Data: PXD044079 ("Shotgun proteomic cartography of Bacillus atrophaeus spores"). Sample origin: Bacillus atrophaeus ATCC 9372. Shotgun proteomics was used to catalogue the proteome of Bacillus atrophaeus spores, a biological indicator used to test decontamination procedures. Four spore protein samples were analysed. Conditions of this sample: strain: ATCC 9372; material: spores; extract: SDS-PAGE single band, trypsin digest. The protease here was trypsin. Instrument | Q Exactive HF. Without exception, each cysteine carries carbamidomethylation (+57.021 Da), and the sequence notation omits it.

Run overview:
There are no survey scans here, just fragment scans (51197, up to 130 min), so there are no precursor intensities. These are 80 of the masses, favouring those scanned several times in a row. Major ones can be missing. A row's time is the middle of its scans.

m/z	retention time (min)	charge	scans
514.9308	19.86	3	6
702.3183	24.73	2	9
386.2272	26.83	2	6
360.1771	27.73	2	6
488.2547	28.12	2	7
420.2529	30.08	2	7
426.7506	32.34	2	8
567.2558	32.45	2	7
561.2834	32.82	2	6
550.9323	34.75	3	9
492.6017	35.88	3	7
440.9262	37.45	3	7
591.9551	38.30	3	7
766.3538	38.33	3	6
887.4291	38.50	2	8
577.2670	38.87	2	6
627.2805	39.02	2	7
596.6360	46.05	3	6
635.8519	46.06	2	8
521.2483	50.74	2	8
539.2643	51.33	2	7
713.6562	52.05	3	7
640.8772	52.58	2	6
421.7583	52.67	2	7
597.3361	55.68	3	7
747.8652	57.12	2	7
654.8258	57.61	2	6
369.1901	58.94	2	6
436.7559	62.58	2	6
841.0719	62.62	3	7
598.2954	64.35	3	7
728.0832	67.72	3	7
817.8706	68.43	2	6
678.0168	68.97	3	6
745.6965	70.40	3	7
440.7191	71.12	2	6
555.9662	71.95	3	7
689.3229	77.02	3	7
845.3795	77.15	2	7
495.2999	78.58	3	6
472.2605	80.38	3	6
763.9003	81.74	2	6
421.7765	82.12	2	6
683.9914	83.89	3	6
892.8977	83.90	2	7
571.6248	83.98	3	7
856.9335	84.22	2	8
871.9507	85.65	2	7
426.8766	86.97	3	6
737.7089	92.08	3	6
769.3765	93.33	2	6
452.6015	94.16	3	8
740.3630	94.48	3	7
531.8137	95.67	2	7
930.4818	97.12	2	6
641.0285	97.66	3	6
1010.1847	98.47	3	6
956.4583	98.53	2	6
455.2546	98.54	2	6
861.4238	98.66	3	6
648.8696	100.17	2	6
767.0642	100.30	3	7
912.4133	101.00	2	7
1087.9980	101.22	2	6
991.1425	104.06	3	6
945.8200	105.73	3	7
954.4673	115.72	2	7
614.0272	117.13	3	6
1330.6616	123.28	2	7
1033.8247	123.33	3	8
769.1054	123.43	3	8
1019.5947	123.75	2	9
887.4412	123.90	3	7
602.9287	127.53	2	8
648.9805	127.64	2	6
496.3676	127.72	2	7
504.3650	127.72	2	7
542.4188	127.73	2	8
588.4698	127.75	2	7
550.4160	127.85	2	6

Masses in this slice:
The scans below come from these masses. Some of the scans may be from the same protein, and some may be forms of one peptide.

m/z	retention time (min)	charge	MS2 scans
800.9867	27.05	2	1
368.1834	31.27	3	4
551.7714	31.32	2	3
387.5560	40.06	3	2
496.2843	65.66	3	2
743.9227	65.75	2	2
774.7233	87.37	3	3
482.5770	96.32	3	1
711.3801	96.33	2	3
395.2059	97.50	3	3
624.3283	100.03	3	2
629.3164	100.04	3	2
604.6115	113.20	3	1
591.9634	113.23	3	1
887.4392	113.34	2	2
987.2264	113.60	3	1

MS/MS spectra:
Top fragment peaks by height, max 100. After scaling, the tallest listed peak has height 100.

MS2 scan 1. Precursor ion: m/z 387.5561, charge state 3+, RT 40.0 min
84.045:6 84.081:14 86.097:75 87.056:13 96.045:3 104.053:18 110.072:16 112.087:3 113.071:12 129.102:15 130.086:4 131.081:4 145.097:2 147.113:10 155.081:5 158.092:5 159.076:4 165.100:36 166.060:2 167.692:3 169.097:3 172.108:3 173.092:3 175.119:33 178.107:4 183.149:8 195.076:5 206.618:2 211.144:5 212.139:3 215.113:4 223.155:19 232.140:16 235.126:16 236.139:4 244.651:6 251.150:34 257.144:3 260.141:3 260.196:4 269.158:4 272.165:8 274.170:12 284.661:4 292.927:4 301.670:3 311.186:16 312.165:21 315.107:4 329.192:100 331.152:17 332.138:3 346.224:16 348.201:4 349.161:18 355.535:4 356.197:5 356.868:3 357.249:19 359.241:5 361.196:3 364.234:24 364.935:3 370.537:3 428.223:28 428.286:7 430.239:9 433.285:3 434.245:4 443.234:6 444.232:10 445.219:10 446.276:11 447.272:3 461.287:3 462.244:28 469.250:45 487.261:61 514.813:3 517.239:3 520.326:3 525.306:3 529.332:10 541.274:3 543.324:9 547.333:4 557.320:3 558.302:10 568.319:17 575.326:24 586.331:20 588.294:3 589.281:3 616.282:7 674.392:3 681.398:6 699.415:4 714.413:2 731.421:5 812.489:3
Identified fragments: 86.097 -> imm. L/I, 87.056 -> a1, 110.072 -> imm. H, 112.087 -> imm. R-17, 131.081 -> int(GT-28), 155.081 -> int(PG), 158.092 -> y1-17, 159.076 -> int(GT), 165.100 -> y3(2+), 175.119 -> y1, 195.076 -> b2-17, 206.618 -> y4-18(2+), 215.113 -> y2-17, 223.155 -> int(HI-28), 232.140 -> y2, 235.126 -> y5-18(2+), 251.150 -> int(HI), 284.661 -> y6-18(2+), 312.165 -> y3-17, 329.192 -> y3, 331.152 -> b3-18, 332.138 -> b3-17, 348.201 -> int(PHI), 349.161 -> b3, 364.234 -> int(HII), 430.239 -> y4, 444.232 -> b4-18, 445.219 -> b4-17, 461.287 -> int(PHII), 462.244 -> b4, 469.250 -> y5-18, 487.261 -> y5, 547.333 -> a5, 557.320 -> b5-18, 558.302 -> b5-17, 568.319 -> y6-18, 575.326 -> b5, 586.331 -> y6, 674.392 -> b6, 681.398 -> y7-18, 699.415 -> y7, 731.421 -> b7, 812.489 -> y8
Suggested sequence: NPHIIVGTPGR
Match probability: 99%
Probable co-eluting peptide: MKEQITAPIK, 3+, precursor 386.89. Ions: 147.113 -> y1, 260.141 -> b2, 260.196 -> y2, 357.249 -> y3, 428.286 -> y4, 517.239 -> b4, 529.332 -> y5

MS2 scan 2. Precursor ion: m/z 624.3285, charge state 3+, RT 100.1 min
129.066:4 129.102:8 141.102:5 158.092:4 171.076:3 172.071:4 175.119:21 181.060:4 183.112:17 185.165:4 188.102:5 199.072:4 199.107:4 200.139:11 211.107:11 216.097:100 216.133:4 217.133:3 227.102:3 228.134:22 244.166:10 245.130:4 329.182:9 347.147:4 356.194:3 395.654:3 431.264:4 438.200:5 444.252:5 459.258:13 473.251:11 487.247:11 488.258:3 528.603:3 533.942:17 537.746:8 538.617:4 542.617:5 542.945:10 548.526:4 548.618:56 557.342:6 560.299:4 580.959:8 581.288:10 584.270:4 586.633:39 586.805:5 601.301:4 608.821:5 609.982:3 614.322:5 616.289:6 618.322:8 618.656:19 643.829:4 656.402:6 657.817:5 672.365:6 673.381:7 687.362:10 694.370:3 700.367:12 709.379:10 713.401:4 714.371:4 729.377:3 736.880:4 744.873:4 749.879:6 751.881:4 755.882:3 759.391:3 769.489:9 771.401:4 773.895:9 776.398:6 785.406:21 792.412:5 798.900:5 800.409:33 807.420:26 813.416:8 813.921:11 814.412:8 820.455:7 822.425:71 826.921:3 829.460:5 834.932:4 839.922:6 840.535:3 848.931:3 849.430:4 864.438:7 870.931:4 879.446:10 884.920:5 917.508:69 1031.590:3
Identified fragments: 158.092 -> y1-17, 175.119 -> y1, 200.139 -> a2, 211.107 -> b2-17, 228.134 -> b2, 356.194 -> y3-17, 444.252 -> y4, 548.618 -> y15(3+), 557.342 -> y5, 586.633 -> y16(3+), 618.322 -> prec-18(3+), 618.656 -> prec-17(3+), 656.402 -> y6, 769.489 -> y7, 773.895 -> y14(2+), 813.416 -> y15-18(2+), 813.921 -> y15-17(2+), 822.425 -> y15(2+), 840.535 -> y8, 870.931 -> y16-17(2+), 879.446 -> y16(2+)
Suggested sequence: INPESPNIQAIVIAPTR, carrying a calcium ion in place of two protons (+37.947 Da) at an undetermined site
Match probability: 90%

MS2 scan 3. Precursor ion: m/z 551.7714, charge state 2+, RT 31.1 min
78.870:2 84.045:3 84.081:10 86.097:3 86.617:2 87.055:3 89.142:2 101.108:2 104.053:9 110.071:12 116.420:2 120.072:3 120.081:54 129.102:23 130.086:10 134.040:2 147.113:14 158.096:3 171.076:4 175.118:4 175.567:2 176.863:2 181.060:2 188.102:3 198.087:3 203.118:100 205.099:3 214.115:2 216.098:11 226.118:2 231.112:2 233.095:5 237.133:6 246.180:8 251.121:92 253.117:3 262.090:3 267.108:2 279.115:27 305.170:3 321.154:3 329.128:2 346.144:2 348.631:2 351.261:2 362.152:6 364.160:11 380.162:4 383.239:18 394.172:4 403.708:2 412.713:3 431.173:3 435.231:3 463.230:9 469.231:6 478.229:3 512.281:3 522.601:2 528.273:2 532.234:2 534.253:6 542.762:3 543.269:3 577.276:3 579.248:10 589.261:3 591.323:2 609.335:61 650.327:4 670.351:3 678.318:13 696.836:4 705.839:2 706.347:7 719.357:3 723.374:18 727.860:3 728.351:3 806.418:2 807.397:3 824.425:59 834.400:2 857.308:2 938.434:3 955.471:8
Identified fragments: 84.045 -> imm. E-18, 84.081 -> imm. K-17, 87.055 -> imm. N, 101.108 -> imm. K, 104.053 -> imm. M, 110.071 -> imm. H, 120.081 -> imm. F, 129.102 -> y1-18, 130.086 -> y1-17, 147.113 -> y1, 188.102 -> int(TN-28), 198.087 -> int(TN-18), 205.099 -> int(MT-28), 216.098 -> int(TN), 233.095 -> int(MT), 237.133 -> int(HV), 246.180 -> y2, 251.121 -> a2, 267.108 -> int(EH), 279.115 -> b2, 305.170 -> y5(2+), 362.152 -> b3-18, 364.160 -> int(PEH), 380.162 -> b3, 383.239 -> y3, 403.708 -> y7-18(2+), 412.713 -> y7(2+), 463.230 -> int(PEHV), 469.231 -> y8-18(2+), 478.229 -> y8(2+), 512.281 -> y4, 542.762 -> prec-18(2+), 543.269 -> prec-18(2+)+i, 591.323 -> y5-18, 609.335 -> y5, 706.347 -> y6-17, 723.374 -> y6, 806.418 -> y7-18, 807.397 -> y7-17, 824.425 -> y7, 955.471 -> y8
Suggested sequence: FMTNPEHVK
Match probability: 99%

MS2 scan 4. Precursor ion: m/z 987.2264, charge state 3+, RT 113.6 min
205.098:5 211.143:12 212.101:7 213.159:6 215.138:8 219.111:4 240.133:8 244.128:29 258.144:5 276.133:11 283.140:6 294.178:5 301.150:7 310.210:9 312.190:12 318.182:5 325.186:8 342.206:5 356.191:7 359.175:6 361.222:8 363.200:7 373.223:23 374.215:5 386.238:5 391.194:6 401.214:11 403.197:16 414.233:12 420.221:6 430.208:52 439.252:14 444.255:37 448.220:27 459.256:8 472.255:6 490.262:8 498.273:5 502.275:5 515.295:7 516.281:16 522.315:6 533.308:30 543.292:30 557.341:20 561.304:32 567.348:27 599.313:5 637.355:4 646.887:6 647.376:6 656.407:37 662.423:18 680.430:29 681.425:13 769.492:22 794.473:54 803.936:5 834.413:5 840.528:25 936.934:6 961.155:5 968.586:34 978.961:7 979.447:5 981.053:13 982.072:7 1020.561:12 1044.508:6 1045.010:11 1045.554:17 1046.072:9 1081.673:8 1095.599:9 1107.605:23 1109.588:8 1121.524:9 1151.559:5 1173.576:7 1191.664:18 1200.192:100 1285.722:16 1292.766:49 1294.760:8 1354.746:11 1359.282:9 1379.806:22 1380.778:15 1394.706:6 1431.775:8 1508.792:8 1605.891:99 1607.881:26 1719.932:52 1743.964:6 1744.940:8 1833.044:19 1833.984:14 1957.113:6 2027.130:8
Compared with scan 2, the neutral mass is about 1088.69 Da heavier. Shared peaks include that scan's y4, y5, y6, y7 and y8.
Identified fragments: 205.098 -> int(FG), 211.143 -> int(IP), 212.101 -> int(NP), 213.159 -> int(LV), 219.111 -> int(AF), 240.133 -> int(EK-18), 244.128 -> b3, 258.144 -> int(EK), 276.133 -> int(AFG), 310.210 -> int(PLV), 318.182 -> int(FGI), 325.186 -> int(INP), 356.191 -> y3-17, 363.200 -> a4, 373.223 -> y3, 391.194 -> b4, 420.221 -> a5, 430.208 -> b5-18, 439.252 -> int(PLVE), 444.255 -> y4, 448.220 -> b5, 533.308 -> a6, 543.292 -> b6-18, 557.341 -> y5, 561.304 -> b6, 567.348 -> int(PLVEK), 646.887 -> y12(2+), 656.407 -> y6, 680.430 -> int(PLVEKI), 769.492 -> y7, 840.528 -> y8, 968.586 -> y9, 981.053 -> y18(2+), 1081.673 -> y10, 1191.664 -> y22-17(2+), 1200.192 -> y22(2+), 1285.722 -> b25-17(2+), 1292.766 -> y12, 1379.806 -> y13, 1605.891 -> y15, 1719.932 -> y16, 1833.044 -> y17
Suggested sequence: TAAFGIPLVEKINPESPNIQAIVIAPTR
Match probability: 99%

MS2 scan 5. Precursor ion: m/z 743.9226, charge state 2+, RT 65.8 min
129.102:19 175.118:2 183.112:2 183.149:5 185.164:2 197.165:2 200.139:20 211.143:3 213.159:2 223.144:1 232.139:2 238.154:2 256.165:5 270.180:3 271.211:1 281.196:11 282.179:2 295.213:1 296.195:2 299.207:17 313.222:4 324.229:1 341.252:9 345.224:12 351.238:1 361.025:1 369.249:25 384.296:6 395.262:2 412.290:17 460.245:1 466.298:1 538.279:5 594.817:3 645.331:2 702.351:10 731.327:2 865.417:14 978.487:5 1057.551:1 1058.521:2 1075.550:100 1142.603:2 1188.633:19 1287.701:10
Identified fragments: 175.118 -> y1, 183.112 -> b2-17, 183.149 -> int(LP-28), 185.164 -> int(VL-28), 200.139 -> b2, 211.143 -> int(LP), 213.159 -> int(VL), 232.139 -> y2, 271.211 -> a3, 281.196 -> b3-18, 282.179 -> b3-17, 299.207 -> b3, 324.229 -> int(LPI), 341.252 -> int(KVL), 345.224 -> y3, 384.296 -> a4, 395.262 -> b4-17, 412.290 -> b4, 538.279 -> y10(2+), 594.817 -> y11(2+), 645.331 -> y6, 702.351 -> y7, 865.417 -> y8, 1058.521 -> y10-17, 1075.550 -> y10, 1188.633 -> y11, 1287.701 -> y12
Suggested sequence: AKVLPIYGGQDIGR
Match probability: 99%

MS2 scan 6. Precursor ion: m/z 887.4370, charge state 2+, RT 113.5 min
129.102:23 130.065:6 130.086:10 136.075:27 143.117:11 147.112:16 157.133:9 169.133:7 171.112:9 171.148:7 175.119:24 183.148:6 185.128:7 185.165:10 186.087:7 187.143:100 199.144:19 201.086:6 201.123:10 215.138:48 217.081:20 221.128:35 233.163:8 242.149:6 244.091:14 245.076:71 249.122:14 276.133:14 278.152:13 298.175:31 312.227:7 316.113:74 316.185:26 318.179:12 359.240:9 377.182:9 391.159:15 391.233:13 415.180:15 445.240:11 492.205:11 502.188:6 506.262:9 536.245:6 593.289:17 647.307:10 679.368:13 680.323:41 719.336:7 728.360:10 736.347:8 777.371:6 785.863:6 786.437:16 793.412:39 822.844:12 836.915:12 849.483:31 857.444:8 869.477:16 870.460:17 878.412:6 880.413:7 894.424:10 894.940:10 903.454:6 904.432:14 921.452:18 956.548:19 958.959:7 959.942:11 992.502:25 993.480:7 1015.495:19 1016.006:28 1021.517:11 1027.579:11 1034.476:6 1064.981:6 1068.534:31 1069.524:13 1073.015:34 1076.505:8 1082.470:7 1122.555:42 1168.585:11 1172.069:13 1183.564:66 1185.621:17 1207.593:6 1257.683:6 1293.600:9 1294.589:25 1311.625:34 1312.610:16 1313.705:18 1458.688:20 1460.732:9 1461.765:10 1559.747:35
Identified fragments: 129.102 -> y1-18, 130.086 -> y1-17, 147.112 -> y1, 187.143 -> a2, 215.138 -> b2, 278.152 -> y2, 298.175 -> b3-18, 316.185 -> b3, 377.182 -> int(TFQ), 391.159 -> int(FQD), 391.233 -> y3, 445.240 -> b4-18, 492.205 -> int(TFQD), 506.262 -> y4, 593.289 -> y5, 647.307 -> y11-18(2+), 680.323 -> y6, 793.412 -> y7, 836.915 -> y14(2+), 903.454 -> y8-18, 904.432 -> y8-17, 1068.534 -> y9, 1183.564 -> y10, 1293.600 -> y11-18, 1294.589 -> y11-17, 1311.625 -> y11, 1458.688 -> y12, 1559.747 -> y13
Suggested sequence: TITFQDFQLSSDLMK
Match probability: 99%

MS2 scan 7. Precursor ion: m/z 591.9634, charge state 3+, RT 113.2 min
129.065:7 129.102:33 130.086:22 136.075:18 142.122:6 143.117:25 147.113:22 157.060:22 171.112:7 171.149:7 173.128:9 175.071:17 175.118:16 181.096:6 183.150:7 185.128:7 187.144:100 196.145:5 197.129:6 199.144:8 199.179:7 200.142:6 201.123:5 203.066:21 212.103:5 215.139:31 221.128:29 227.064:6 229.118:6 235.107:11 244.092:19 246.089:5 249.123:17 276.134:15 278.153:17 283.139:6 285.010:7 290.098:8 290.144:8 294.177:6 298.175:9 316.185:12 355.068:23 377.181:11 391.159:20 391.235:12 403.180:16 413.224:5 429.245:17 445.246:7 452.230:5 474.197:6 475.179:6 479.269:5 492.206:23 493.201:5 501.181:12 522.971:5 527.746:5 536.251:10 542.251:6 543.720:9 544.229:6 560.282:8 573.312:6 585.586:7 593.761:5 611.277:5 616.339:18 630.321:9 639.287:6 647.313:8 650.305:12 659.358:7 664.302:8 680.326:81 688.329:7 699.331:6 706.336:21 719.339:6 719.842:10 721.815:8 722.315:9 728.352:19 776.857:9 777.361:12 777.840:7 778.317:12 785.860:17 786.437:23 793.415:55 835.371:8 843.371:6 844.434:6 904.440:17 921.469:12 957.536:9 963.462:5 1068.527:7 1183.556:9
Same neutral mass as scan 6, at another charge and at about the same time. Recurring here: scan 6's b3, y1, y2, y3, y6, y7, y9 and y10.
Identified fragments: 129.102 -> y1-18, 130.086 -> y1-17, 147.113 -> y1, 187.144 -> a2, 197.129 -> b2-18, 215.139 -> b2, 278.153 -> y2, 290.098 -> int(SSD), 298.175 -> b3-18, 316.185 -> b3, 377.181 -> int(TFQ), 391.159 -> int(FQD), 391.235 -> y3, 403.180 -> int(LSSD), 445.246 -> b4-18, 452.230 -> y8-18(2+), 492.206 -> int(TFQD), 573.312 -> b5-18, 647.313 -> y11-18(2+), 680.326 -> y6, 688.329 -> b6-18, 706.336 -> b6, 793.415 -> y7, 904.440 -> y8-17, 921.469 -> y8, 963.462 -> b8-18, 1068.527 -> y9, 1183.556 -> y10
Suggested sequence: TITFQDFQLSSDLMK
Match probability: 99%

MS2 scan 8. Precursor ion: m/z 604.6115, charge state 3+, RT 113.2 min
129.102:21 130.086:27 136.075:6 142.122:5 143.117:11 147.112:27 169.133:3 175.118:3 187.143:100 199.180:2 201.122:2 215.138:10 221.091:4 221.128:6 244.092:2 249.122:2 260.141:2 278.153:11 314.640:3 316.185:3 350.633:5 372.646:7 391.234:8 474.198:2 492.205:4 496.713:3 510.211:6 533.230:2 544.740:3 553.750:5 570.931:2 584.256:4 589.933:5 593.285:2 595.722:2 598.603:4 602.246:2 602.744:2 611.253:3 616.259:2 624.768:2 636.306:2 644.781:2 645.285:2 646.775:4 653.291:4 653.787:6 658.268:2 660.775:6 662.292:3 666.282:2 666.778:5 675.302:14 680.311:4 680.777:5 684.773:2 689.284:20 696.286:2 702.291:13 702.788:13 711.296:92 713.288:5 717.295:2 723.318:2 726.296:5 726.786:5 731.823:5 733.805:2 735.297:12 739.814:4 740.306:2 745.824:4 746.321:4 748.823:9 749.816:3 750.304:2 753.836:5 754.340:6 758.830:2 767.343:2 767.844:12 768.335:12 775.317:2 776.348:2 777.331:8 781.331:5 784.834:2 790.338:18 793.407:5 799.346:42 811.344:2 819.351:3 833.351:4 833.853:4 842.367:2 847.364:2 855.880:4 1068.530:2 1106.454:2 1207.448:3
Compared with scan 7, this peptide measures about 37.94 Da heavier. The peaks in common include scan 7's b2, b3, y1, y2, y3, y6, y7 and y9.
Identified fragments: 129.102 -> y1-18, 130.086 -> y1-17, 147.112 -> y1, 187.143 -> a2, 201.122 -> int(LS), 215.138 -> b2, 221.128 -> int(TF-28), 249.122 -> int(TF), 260.141 -> y2-18, 278.153 -> y2, 316.185 -> b3, 391.234 -> y3, 533.230 -> y13(3+), 593.285 -> y5, 598.603 -> prec-18(3+), 602.246 -> y10-18(2+), 602.744 -> y10-17(2+), 611.253 -> y10(2+), 666.282 -> y11-18(2+), 666.778 -> y11-17(2+), 675.302 -> y11(2+), 680.311 -> y6, 739.814 -> y12-18(2+), 740.306 -> y12-17(2+), 748.823 -> y12(2+), 790.338 -> y13-18(2+), 793.407 -> y7, 799.346 -> y13(2+), 847.364 -> y14-17(2+), 855.880 -> y14(2+), 1068.530 -> y9
Suggested sequence: TITFQDFQLSSDLMK plus a calcium ion in place of two protons (+37.947 Da), site not determined
Match probability: 90%

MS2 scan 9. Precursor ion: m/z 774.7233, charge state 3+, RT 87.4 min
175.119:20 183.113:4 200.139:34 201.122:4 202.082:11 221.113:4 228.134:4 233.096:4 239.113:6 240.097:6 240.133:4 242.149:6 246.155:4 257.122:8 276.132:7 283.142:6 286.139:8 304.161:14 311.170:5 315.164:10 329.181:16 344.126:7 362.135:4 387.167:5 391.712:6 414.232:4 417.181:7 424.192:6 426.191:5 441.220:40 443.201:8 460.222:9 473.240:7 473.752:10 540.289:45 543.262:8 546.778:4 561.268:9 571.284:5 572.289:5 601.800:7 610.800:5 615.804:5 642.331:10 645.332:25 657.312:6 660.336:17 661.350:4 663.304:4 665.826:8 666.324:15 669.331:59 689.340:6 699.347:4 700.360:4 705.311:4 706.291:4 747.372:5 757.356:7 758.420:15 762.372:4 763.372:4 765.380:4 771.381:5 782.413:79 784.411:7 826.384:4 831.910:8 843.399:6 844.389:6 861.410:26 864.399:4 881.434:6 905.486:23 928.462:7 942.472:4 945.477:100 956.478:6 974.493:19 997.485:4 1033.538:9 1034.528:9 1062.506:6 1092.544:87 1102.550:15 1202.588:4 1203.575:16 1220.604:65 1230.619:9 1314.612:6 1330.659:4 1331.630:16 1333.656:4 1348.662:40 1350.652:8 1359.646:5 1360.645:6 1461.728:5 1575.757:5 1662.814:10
Identified fragments: 175.119 -> y1, 183.113 -> b2-17, 200.139 -> b2, 201.122 -> int(TV), 202.082 -> int(SN), 221.113 -> y3(2+), 228.134 -> int(NI), 233.096 -> int(MT), 242.149 -> int(IQ), 257.122 -> int(QQ), 276.132 -> int(QF), 304.161 -> y2, 311.170 -> b3-18, 315.164 -> int(SNI), 329.181 -> b3, 344.126 -> int(EMT-18), 362.135 -> int(EMT), 391.712 -> y6(2+), 414.232 -> int(VSNI), 424.192 -> y3-17, 441.220 -> y3, 443.201 -> b4-17, 460.222 -> b4, 473.240 -> y7(2+), 540.289 -> y4, 543.262 -> b5-18, 546.778 -> y8(2+), 561.268 -> b5, 601.800 -> y9-18(2+), 610.800 -> y9(2+), 615.804 -> b11(2+), 642.331 -> b6-18, 660.336 -> b6, 665.826 -> y10-18(2+), 666.324 -> y10-17(2+), 669.331 -> y5, 689.340 -> b12(2+), 747.372 -> b7, 762.372 -> b13-17(2+), 765.380 -> y6-17, 782.413 -> y6, 831.910 -> y13(2+), 843.399 -> b8-18, 844.389 -> b8-17, 861.410 -> b8, 928.462 -> y7-17, 945.477 -> y7, 956.478 -> b9-18, 974.493 -> b9, 997.485 -> y16(2+), 1092.544 -> y8, 1102.550 -> b10, 1202.588 -> y9-18, 1203.575 -> y9-17, 1220.604 -> y9, 1230.619 -> b11, 1330.659 -> y10-18, 1331.630 -> y10-17, 1348.662 -> y10, 1360.645 -> b12-17, 1461.728 -> y11, 1662.814 -> y13
Suggested sequence: AKEMTVSNIQQFYLEVHER
Match probability: 99%

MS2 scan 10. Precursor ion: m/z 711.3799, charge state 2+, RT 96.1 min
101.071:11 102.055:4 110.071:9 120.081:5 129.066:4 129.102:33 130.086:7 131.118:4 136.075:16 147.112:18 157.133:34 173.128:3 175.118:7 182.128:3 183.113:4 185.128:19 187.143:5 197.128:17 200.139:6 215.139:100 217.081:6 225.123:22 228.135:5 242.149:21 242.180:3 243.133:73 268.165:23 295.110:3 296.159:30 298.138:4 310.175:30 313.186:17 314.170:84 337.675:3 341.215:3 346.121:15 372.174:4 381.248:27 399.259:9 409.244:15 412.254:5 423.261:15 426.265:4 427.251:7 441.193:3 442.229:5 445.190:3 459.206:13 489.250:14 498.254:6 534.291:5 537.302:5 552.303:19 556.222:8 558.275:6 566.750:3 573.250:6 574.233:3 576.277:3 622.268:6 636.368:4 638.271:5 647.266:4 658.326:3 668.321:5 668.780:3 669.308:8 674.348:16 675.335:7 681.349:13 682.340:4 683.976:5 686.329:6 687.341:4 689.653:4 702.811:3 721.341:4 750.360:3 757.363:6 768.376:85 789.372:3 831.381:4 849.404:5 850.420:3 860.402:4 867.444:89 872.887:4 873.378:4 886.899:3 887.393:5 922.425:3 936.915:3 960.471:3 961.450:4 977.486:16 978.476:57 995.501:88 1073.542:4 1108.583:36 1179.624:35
Identified fragments: 101.071 -> imm. Q, 102.055 -> a1, 129.102 -> y1-18, 130.086 -> y1-17, 136.075 -> imm. Y, 147.112 -> y1, 157.133 -> int(LA-28), 185.128 -> int(LA), 200.139 -> int(QV-28), 215.139 -> a2, 217.081 -> int(SE), 225.123 -> b2-18, 228.135 -> int(QV), 242.149 -> int(IQ), 243.133 -> b2, 296.159 -> b3-18, 310.175 -> y2, 313.186 -> int(AIQ), 314.170 -> b3, 341.215 -> int(IQV), 346.121 -> int(SEE), 372.174 -> int(EEL), 399.259 -> a4, 409.244 -> b4-18, 412.254 -> int(AIQV), 423.261 -> y3, 427.251 -> b4, 445.190 -> int(VSEE), 459.206 -> int(SEEL), 489.250 -> y8-18(2+), 498.254 -> y8(2+), 534.291 -> y4-18, 537.302 -> b5-18, 552.303 -> y4, 636.368 -> b6-18, 681.349 -> y5, 750.360 -> y6-18, 768.376 -> y6, 850.420 -> y7-17, 867.444 -> y7, 977.486 -> y8-18, 978.476 -> y8-17, 995.501 -> y8, 1108.583 -> y9, 1179.624 -> y10
Suggested sequence: ELAIQVSEELYK
Match probability: 99%

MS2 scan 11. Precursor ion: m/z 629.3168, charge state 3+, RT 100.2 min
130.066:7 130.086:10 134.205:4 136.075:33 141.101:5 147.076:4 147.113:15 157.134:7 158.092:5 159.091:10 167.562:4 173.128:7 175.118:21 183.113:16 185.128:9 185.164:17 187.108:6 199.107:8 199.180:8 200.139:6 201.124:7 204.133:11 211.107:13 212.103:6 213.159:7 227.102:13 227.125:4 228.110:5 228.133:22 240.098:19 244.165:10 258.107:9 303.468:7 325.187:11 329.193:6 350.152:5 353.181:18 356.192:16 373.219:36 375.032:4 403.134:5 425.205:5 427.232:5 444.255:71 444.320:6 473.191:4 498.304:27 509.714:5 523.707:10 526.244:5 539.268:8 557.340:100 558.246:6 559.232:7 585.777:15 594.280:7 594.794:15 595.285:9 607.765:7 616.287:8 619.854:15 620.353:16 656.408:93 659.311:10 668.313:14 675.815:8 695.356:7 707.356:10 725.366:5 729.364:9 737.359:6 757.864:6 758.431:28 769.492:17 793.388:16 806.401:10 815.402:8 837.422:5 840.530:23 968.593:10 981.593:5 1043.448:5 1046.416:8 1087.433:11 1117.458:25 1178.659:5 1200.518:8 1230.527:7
Compared with scan 2, the neutral mass is about 14.96 Da heavier. Recurring here: that scan's b2, y1, y4, y5, y6, y7 and y8.
Identified fragments: 157.134 -> int(AI-28), 158.092 -> y1-17, 175.118 -> y1, 185.128 -> int(AI), 185.164 -> int(IV-28), 199.107 -> int(PT), 200.139 -> a2, 211.107 -> b2-17, 212.103 -> int(NP), 213.159 -> int(IV), 228.133 -> b2, 325.187 -> b3, 356.192 -> y3-17, 373.219 -> y3, 427.232 -> y4-17, 444.255 -> y4, 557.340 -> y5, 656.408 -> y6, 769.492 -> y7, 840.530 -> y8, 968.593 -> y9, 1046.416 -> b9, 1230.527 -> b11
Suggested sequence: INPESPNIQAIVIAPTR and an iron(III) ion in place of three protons (+52.911 Da), position not fixed by the fragments
Match probability: 90%

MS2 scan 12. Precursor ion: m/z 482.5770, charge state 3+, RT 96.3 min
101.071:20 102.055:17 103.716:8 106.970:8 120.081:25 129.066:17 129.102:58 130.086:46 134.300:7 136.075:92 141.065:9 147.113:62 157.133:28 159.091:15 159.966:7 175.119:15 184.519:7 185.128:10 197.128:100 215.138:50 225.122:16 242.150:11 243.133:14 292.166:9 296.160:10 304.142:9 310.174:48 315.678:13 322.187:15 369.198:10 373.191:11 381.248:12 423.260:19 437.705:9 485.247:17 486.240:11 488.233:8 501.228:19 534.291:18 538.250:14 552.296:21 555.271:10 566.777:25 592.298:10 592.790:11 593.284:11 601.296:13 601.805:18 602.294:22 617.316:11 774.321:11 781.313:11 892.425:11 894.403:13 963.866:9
Compared with scan 10, this peptide measures about 23.96 Da heavier. Recurring here: scan 10's b2, y1, y2, y3 and y4.
Identified fragments: 101.071 -> imm. Q, 102.055 -> a1, 129.102 -> y1-18, 130.086 -> y1-17, 136.075 -> imm. Y, 147.113 -> y1, 157.133 -> int(LA-28), 185.128 -> int(LA), 215.138 -> a2, 225.122 -> b2-18, 242.150 -> int(IQ), 243.133 -> b2, 292.166 -> y2-18, 296.160 -> b3-18, 310.174 -> y2, 423.260 -> y3, 501.228 -> y8-18(2+), 534.291 -> y4-18, 552.296 -> y4, 566.777 -> y9(2+), 593.284 -> y10-18(2+), 602.294 -> y10(2+), 774.321 -> y6-18, 894.403 -> b8
Suggested sequence: ELAIQVSEELYK with an aluminium ion in place of three protons (+23.958 Da) (unlocalised)
Match probability: 90%

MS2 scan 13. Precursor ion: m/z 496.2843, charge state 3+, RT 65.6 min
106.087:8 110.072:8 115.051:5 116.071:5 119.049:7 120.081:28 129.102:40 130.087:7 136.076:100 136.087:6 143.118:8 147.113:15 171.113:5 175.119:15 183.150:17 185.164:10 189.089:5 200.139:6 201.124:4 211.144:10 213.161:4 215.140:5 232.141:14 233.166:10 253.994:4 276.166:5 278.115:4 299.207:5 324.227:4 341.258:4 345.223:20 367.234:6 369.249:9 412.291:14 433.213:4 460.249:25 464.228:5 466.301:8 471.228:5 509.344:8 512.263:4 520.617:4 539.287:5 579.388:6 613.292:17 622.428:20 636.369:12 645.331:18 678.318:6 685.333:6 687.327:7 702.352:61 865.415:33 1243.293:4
Same neutral mass as scan 5, in a different charge state and at about the same time. The peaks in common include scan 5's b3, b4, y1, y2, y3, y6, y7 and y8.
Identified fragments: 115.051 -> int(GG), 136.076 -> imm. Y, 143.118 -> int(IG-28), 171.113 -> int(IG), 175.119 -> y1, 183.150 -> int(LP-28), 185.164 -> int(VL-28), 200.139 -> b2, 211.144 -> int(LP), 213.161 -> int(VL), 232.141 -> y2, 278.115 -> int(YGG), 299.207 -> b3, 324.227 -> int(LPI), 345.223 -> y3, 412.291 -> b4, 433.213 -> y8(2+), 460.249 -> y4, 509.344 -> b5, 622.428 -> b6, 645.331 -> y6, 702.352 -> y7, 865.415 -> y8
Suggested sequence: AKVLPIYGGQDIGR
Match probability: 99%

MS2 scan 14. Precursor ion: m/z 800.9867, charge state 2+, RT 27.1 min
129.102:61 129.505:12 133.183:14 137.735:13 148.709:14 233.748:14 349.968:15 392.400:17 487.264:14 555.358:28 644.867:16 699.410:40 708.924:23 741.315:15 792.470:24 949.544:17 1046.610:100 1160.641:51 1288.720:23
Identified fragments: 487.264 -> y5, 555.358 -> b5, 644.867 -> y12(2+), 699.410 -> y7, 708.924 -> y13(2+), 792.470 -> prec-17(2+), 949.544 -> y9, 1046.610 -> y10, 1160.641 -> y11, 1288.720 -> y12
Suggested sequence: ALKKNPHIIVGTPGR
Match probability: 99%

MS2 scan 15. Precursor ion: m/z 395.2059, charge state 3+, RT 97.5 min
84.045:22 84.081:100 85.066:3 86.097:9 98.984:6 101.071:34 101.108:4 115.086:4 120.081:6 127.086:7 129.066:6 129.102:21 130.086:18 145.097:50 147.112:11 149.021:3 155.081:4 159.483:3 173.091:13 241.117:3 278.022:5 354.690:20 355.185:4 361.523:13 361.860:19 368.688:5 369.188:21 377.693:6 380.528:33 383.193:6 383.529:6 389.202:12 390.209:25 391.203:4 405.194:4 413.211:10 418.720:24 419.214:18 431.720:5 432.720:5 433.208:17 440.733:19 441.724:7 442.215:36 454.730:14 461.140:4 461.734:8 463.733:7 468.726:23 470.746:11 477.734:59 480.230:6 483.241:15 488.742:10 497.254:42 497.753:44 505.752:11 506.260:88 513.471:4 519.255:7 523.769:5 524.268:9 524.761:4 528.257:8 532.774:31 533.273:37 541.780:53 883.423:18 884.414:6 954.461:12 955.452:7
Identified fragments: 84.081 -> imm. K-17, 86.097 -> imm. L/I, 101.108 -> imm. K, 120.081 -> imm. F, 129.102 -> y1-18, 130.086 -> y1-17, 145.097 -> a2, 147.112 -> y1, 155.081 -> b2-18, 173.091 -> b2, 361.523 -> y10(3+), 389.202 -> prec-18(3+), 391.203 -> b4, 461.734 -> y8-18(2+), 470.746 -> y8(2+), 497.254 -> y9-18(2+), 497.753 -> y9-17(2+), 506.260 -> y9(2+), 532.774 -> y10-18(2+), 533.273 -> y10-17(2+), 541.780 -> y10(2+)
Suggested sequence: TAAFGIPLVEK with a calcium ion in place of two protons (+37.947 Da); the site is not settled
Match probability: 90%

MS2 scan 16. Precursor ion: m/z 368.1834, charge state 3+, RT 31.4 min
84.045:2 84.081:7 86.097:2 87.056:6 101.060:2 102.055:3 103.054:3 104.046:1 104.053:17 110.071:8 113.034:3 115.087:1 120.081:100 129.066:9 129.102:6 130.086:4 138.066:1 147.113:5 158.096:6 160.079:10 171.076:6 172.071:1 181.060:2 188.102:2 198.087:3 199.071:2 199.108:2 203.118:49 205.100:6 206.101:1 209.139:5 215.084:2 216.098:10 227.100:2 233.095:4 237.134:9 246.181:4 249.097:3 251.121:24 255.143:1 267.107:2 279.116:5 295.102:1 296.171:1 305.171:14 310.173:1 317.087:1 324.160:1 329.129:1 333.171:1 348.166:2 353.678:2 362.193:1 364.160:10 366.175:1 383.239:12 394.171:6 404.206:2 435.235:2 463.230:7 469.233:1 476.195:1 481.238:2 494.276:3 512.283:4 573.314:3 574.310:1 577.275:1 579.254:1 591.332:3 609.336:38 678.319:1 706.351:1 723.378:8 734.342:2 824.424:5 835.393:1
The same neutral mass as scan 3, in a different charge state and at about the same time. Recurring here: that scan's y1, y2, y3, y4, y5, y5(2+), y6 and y7.
Identified fragments: 84.045 -> imm. E-18, 84.081 -> imm. K-17, 87.056 -> imm. N, 102.055 -> imm. E, 104.053 -> imm. M, 110.071 -> imm. H, 120.081 -> imm. F, 129.102 -> y1-18, 130.086 -> y1-17, 147.113 -> y1, 188.102 -> int(TN-28), 198.087 -> int(TN-18), 205.100 -> int(MT-28), 209.139 -> int(HV-28), 215.084 -> int(MT-18), 216.098 -> int(TN), 233.095 -> int(MT), 237.134 -> int(HV), 246.181 -> y2, 249.097 -> int(EH-18), 251.121 -> a2, 267.107 -> int(EH), 279.116 -> b2, 305.171 -> y5(2+), 348.166 -> int(EHV-18), 353.678 -> y6-17(2+), 362.193 -> y6(2+), 364.160 -> int(PEH), 366.175 -> int(EHV), 383.239 -> y3, 404.206 -> y7-17(2+), 463.230 -> int(PEHV), 469.233 -> y8-18(2+), 476.195 -> b4-18, 494.276 -> y4-18, 512.283 -> y4, 609.336 -> y5, 706.351 -> y6-17, 723.378 -> y6, 824.424 -> y7
Suggested sequence: FMTNPEHVK
Match probability: 99%

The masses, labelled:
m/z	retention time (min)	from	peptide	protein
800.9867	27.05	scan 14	ALKKNPHIIVGTPGR	cshA
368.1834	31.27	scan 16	FMTNPEHVK	cshA
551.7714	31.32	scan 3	FMTNPEHVK	cshA
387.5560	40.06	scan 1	NPHIIVGTPGR	cshA
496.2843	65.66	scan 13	AKVLPIYGGQDIGR	cshA
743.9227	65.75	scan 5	AKVLPIYGGQDIGR	cshA
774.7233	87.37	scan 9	AKEMTVSNIQQFYLEVHER	cshA
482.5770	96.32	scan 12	ELAIQVSEELYK plus an aluminium ion in place of three protons (+23.958 Da), site not determined	cshA
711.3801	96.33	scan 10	ELAIQVSEELYK	cshA
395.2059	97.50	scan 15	TAAFGIPLVEK plus a calcium ion in place of two protons (+37.947 Da), site not determined	cshA
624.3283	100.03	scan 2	INPESPNIQAIVIAPTR with a calcium ion in place of two protons (+37.947 Da); the site is not settled	cshA
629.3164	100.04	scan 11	INPESPNIQAIVIAPTR, carrying an iron(III) ion in place of three protons (+52.911 Da) at an undetermined site	cshA
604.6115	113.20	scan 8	TITFQDFQLSSDLMK with a calcium ion in place of two protons (+37.947 Da) (unlocalised)	cshA
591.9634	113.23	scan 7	TITFQDFQLSSDLMK	cshA
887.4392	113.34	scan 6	TITFQDFQLSSDLMK	cshA
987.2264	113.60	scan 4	TAAFGIPLVEKINPESPNIQAIVIAPTR	cshA

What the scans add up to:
- Scans 1, 2, 3, 4, 5, 6, 7, 8, 9, 10, 11, 12, 13, 14, 15 and 16: 10 peptides of DEAD-box ATP-dependent RNA helicase CshA (cshA, A0ABM5M4I0). These scans cover residues 2-16, 54-93, 100-113, 117-131, 197-205 and 208-226 of its 497 residues.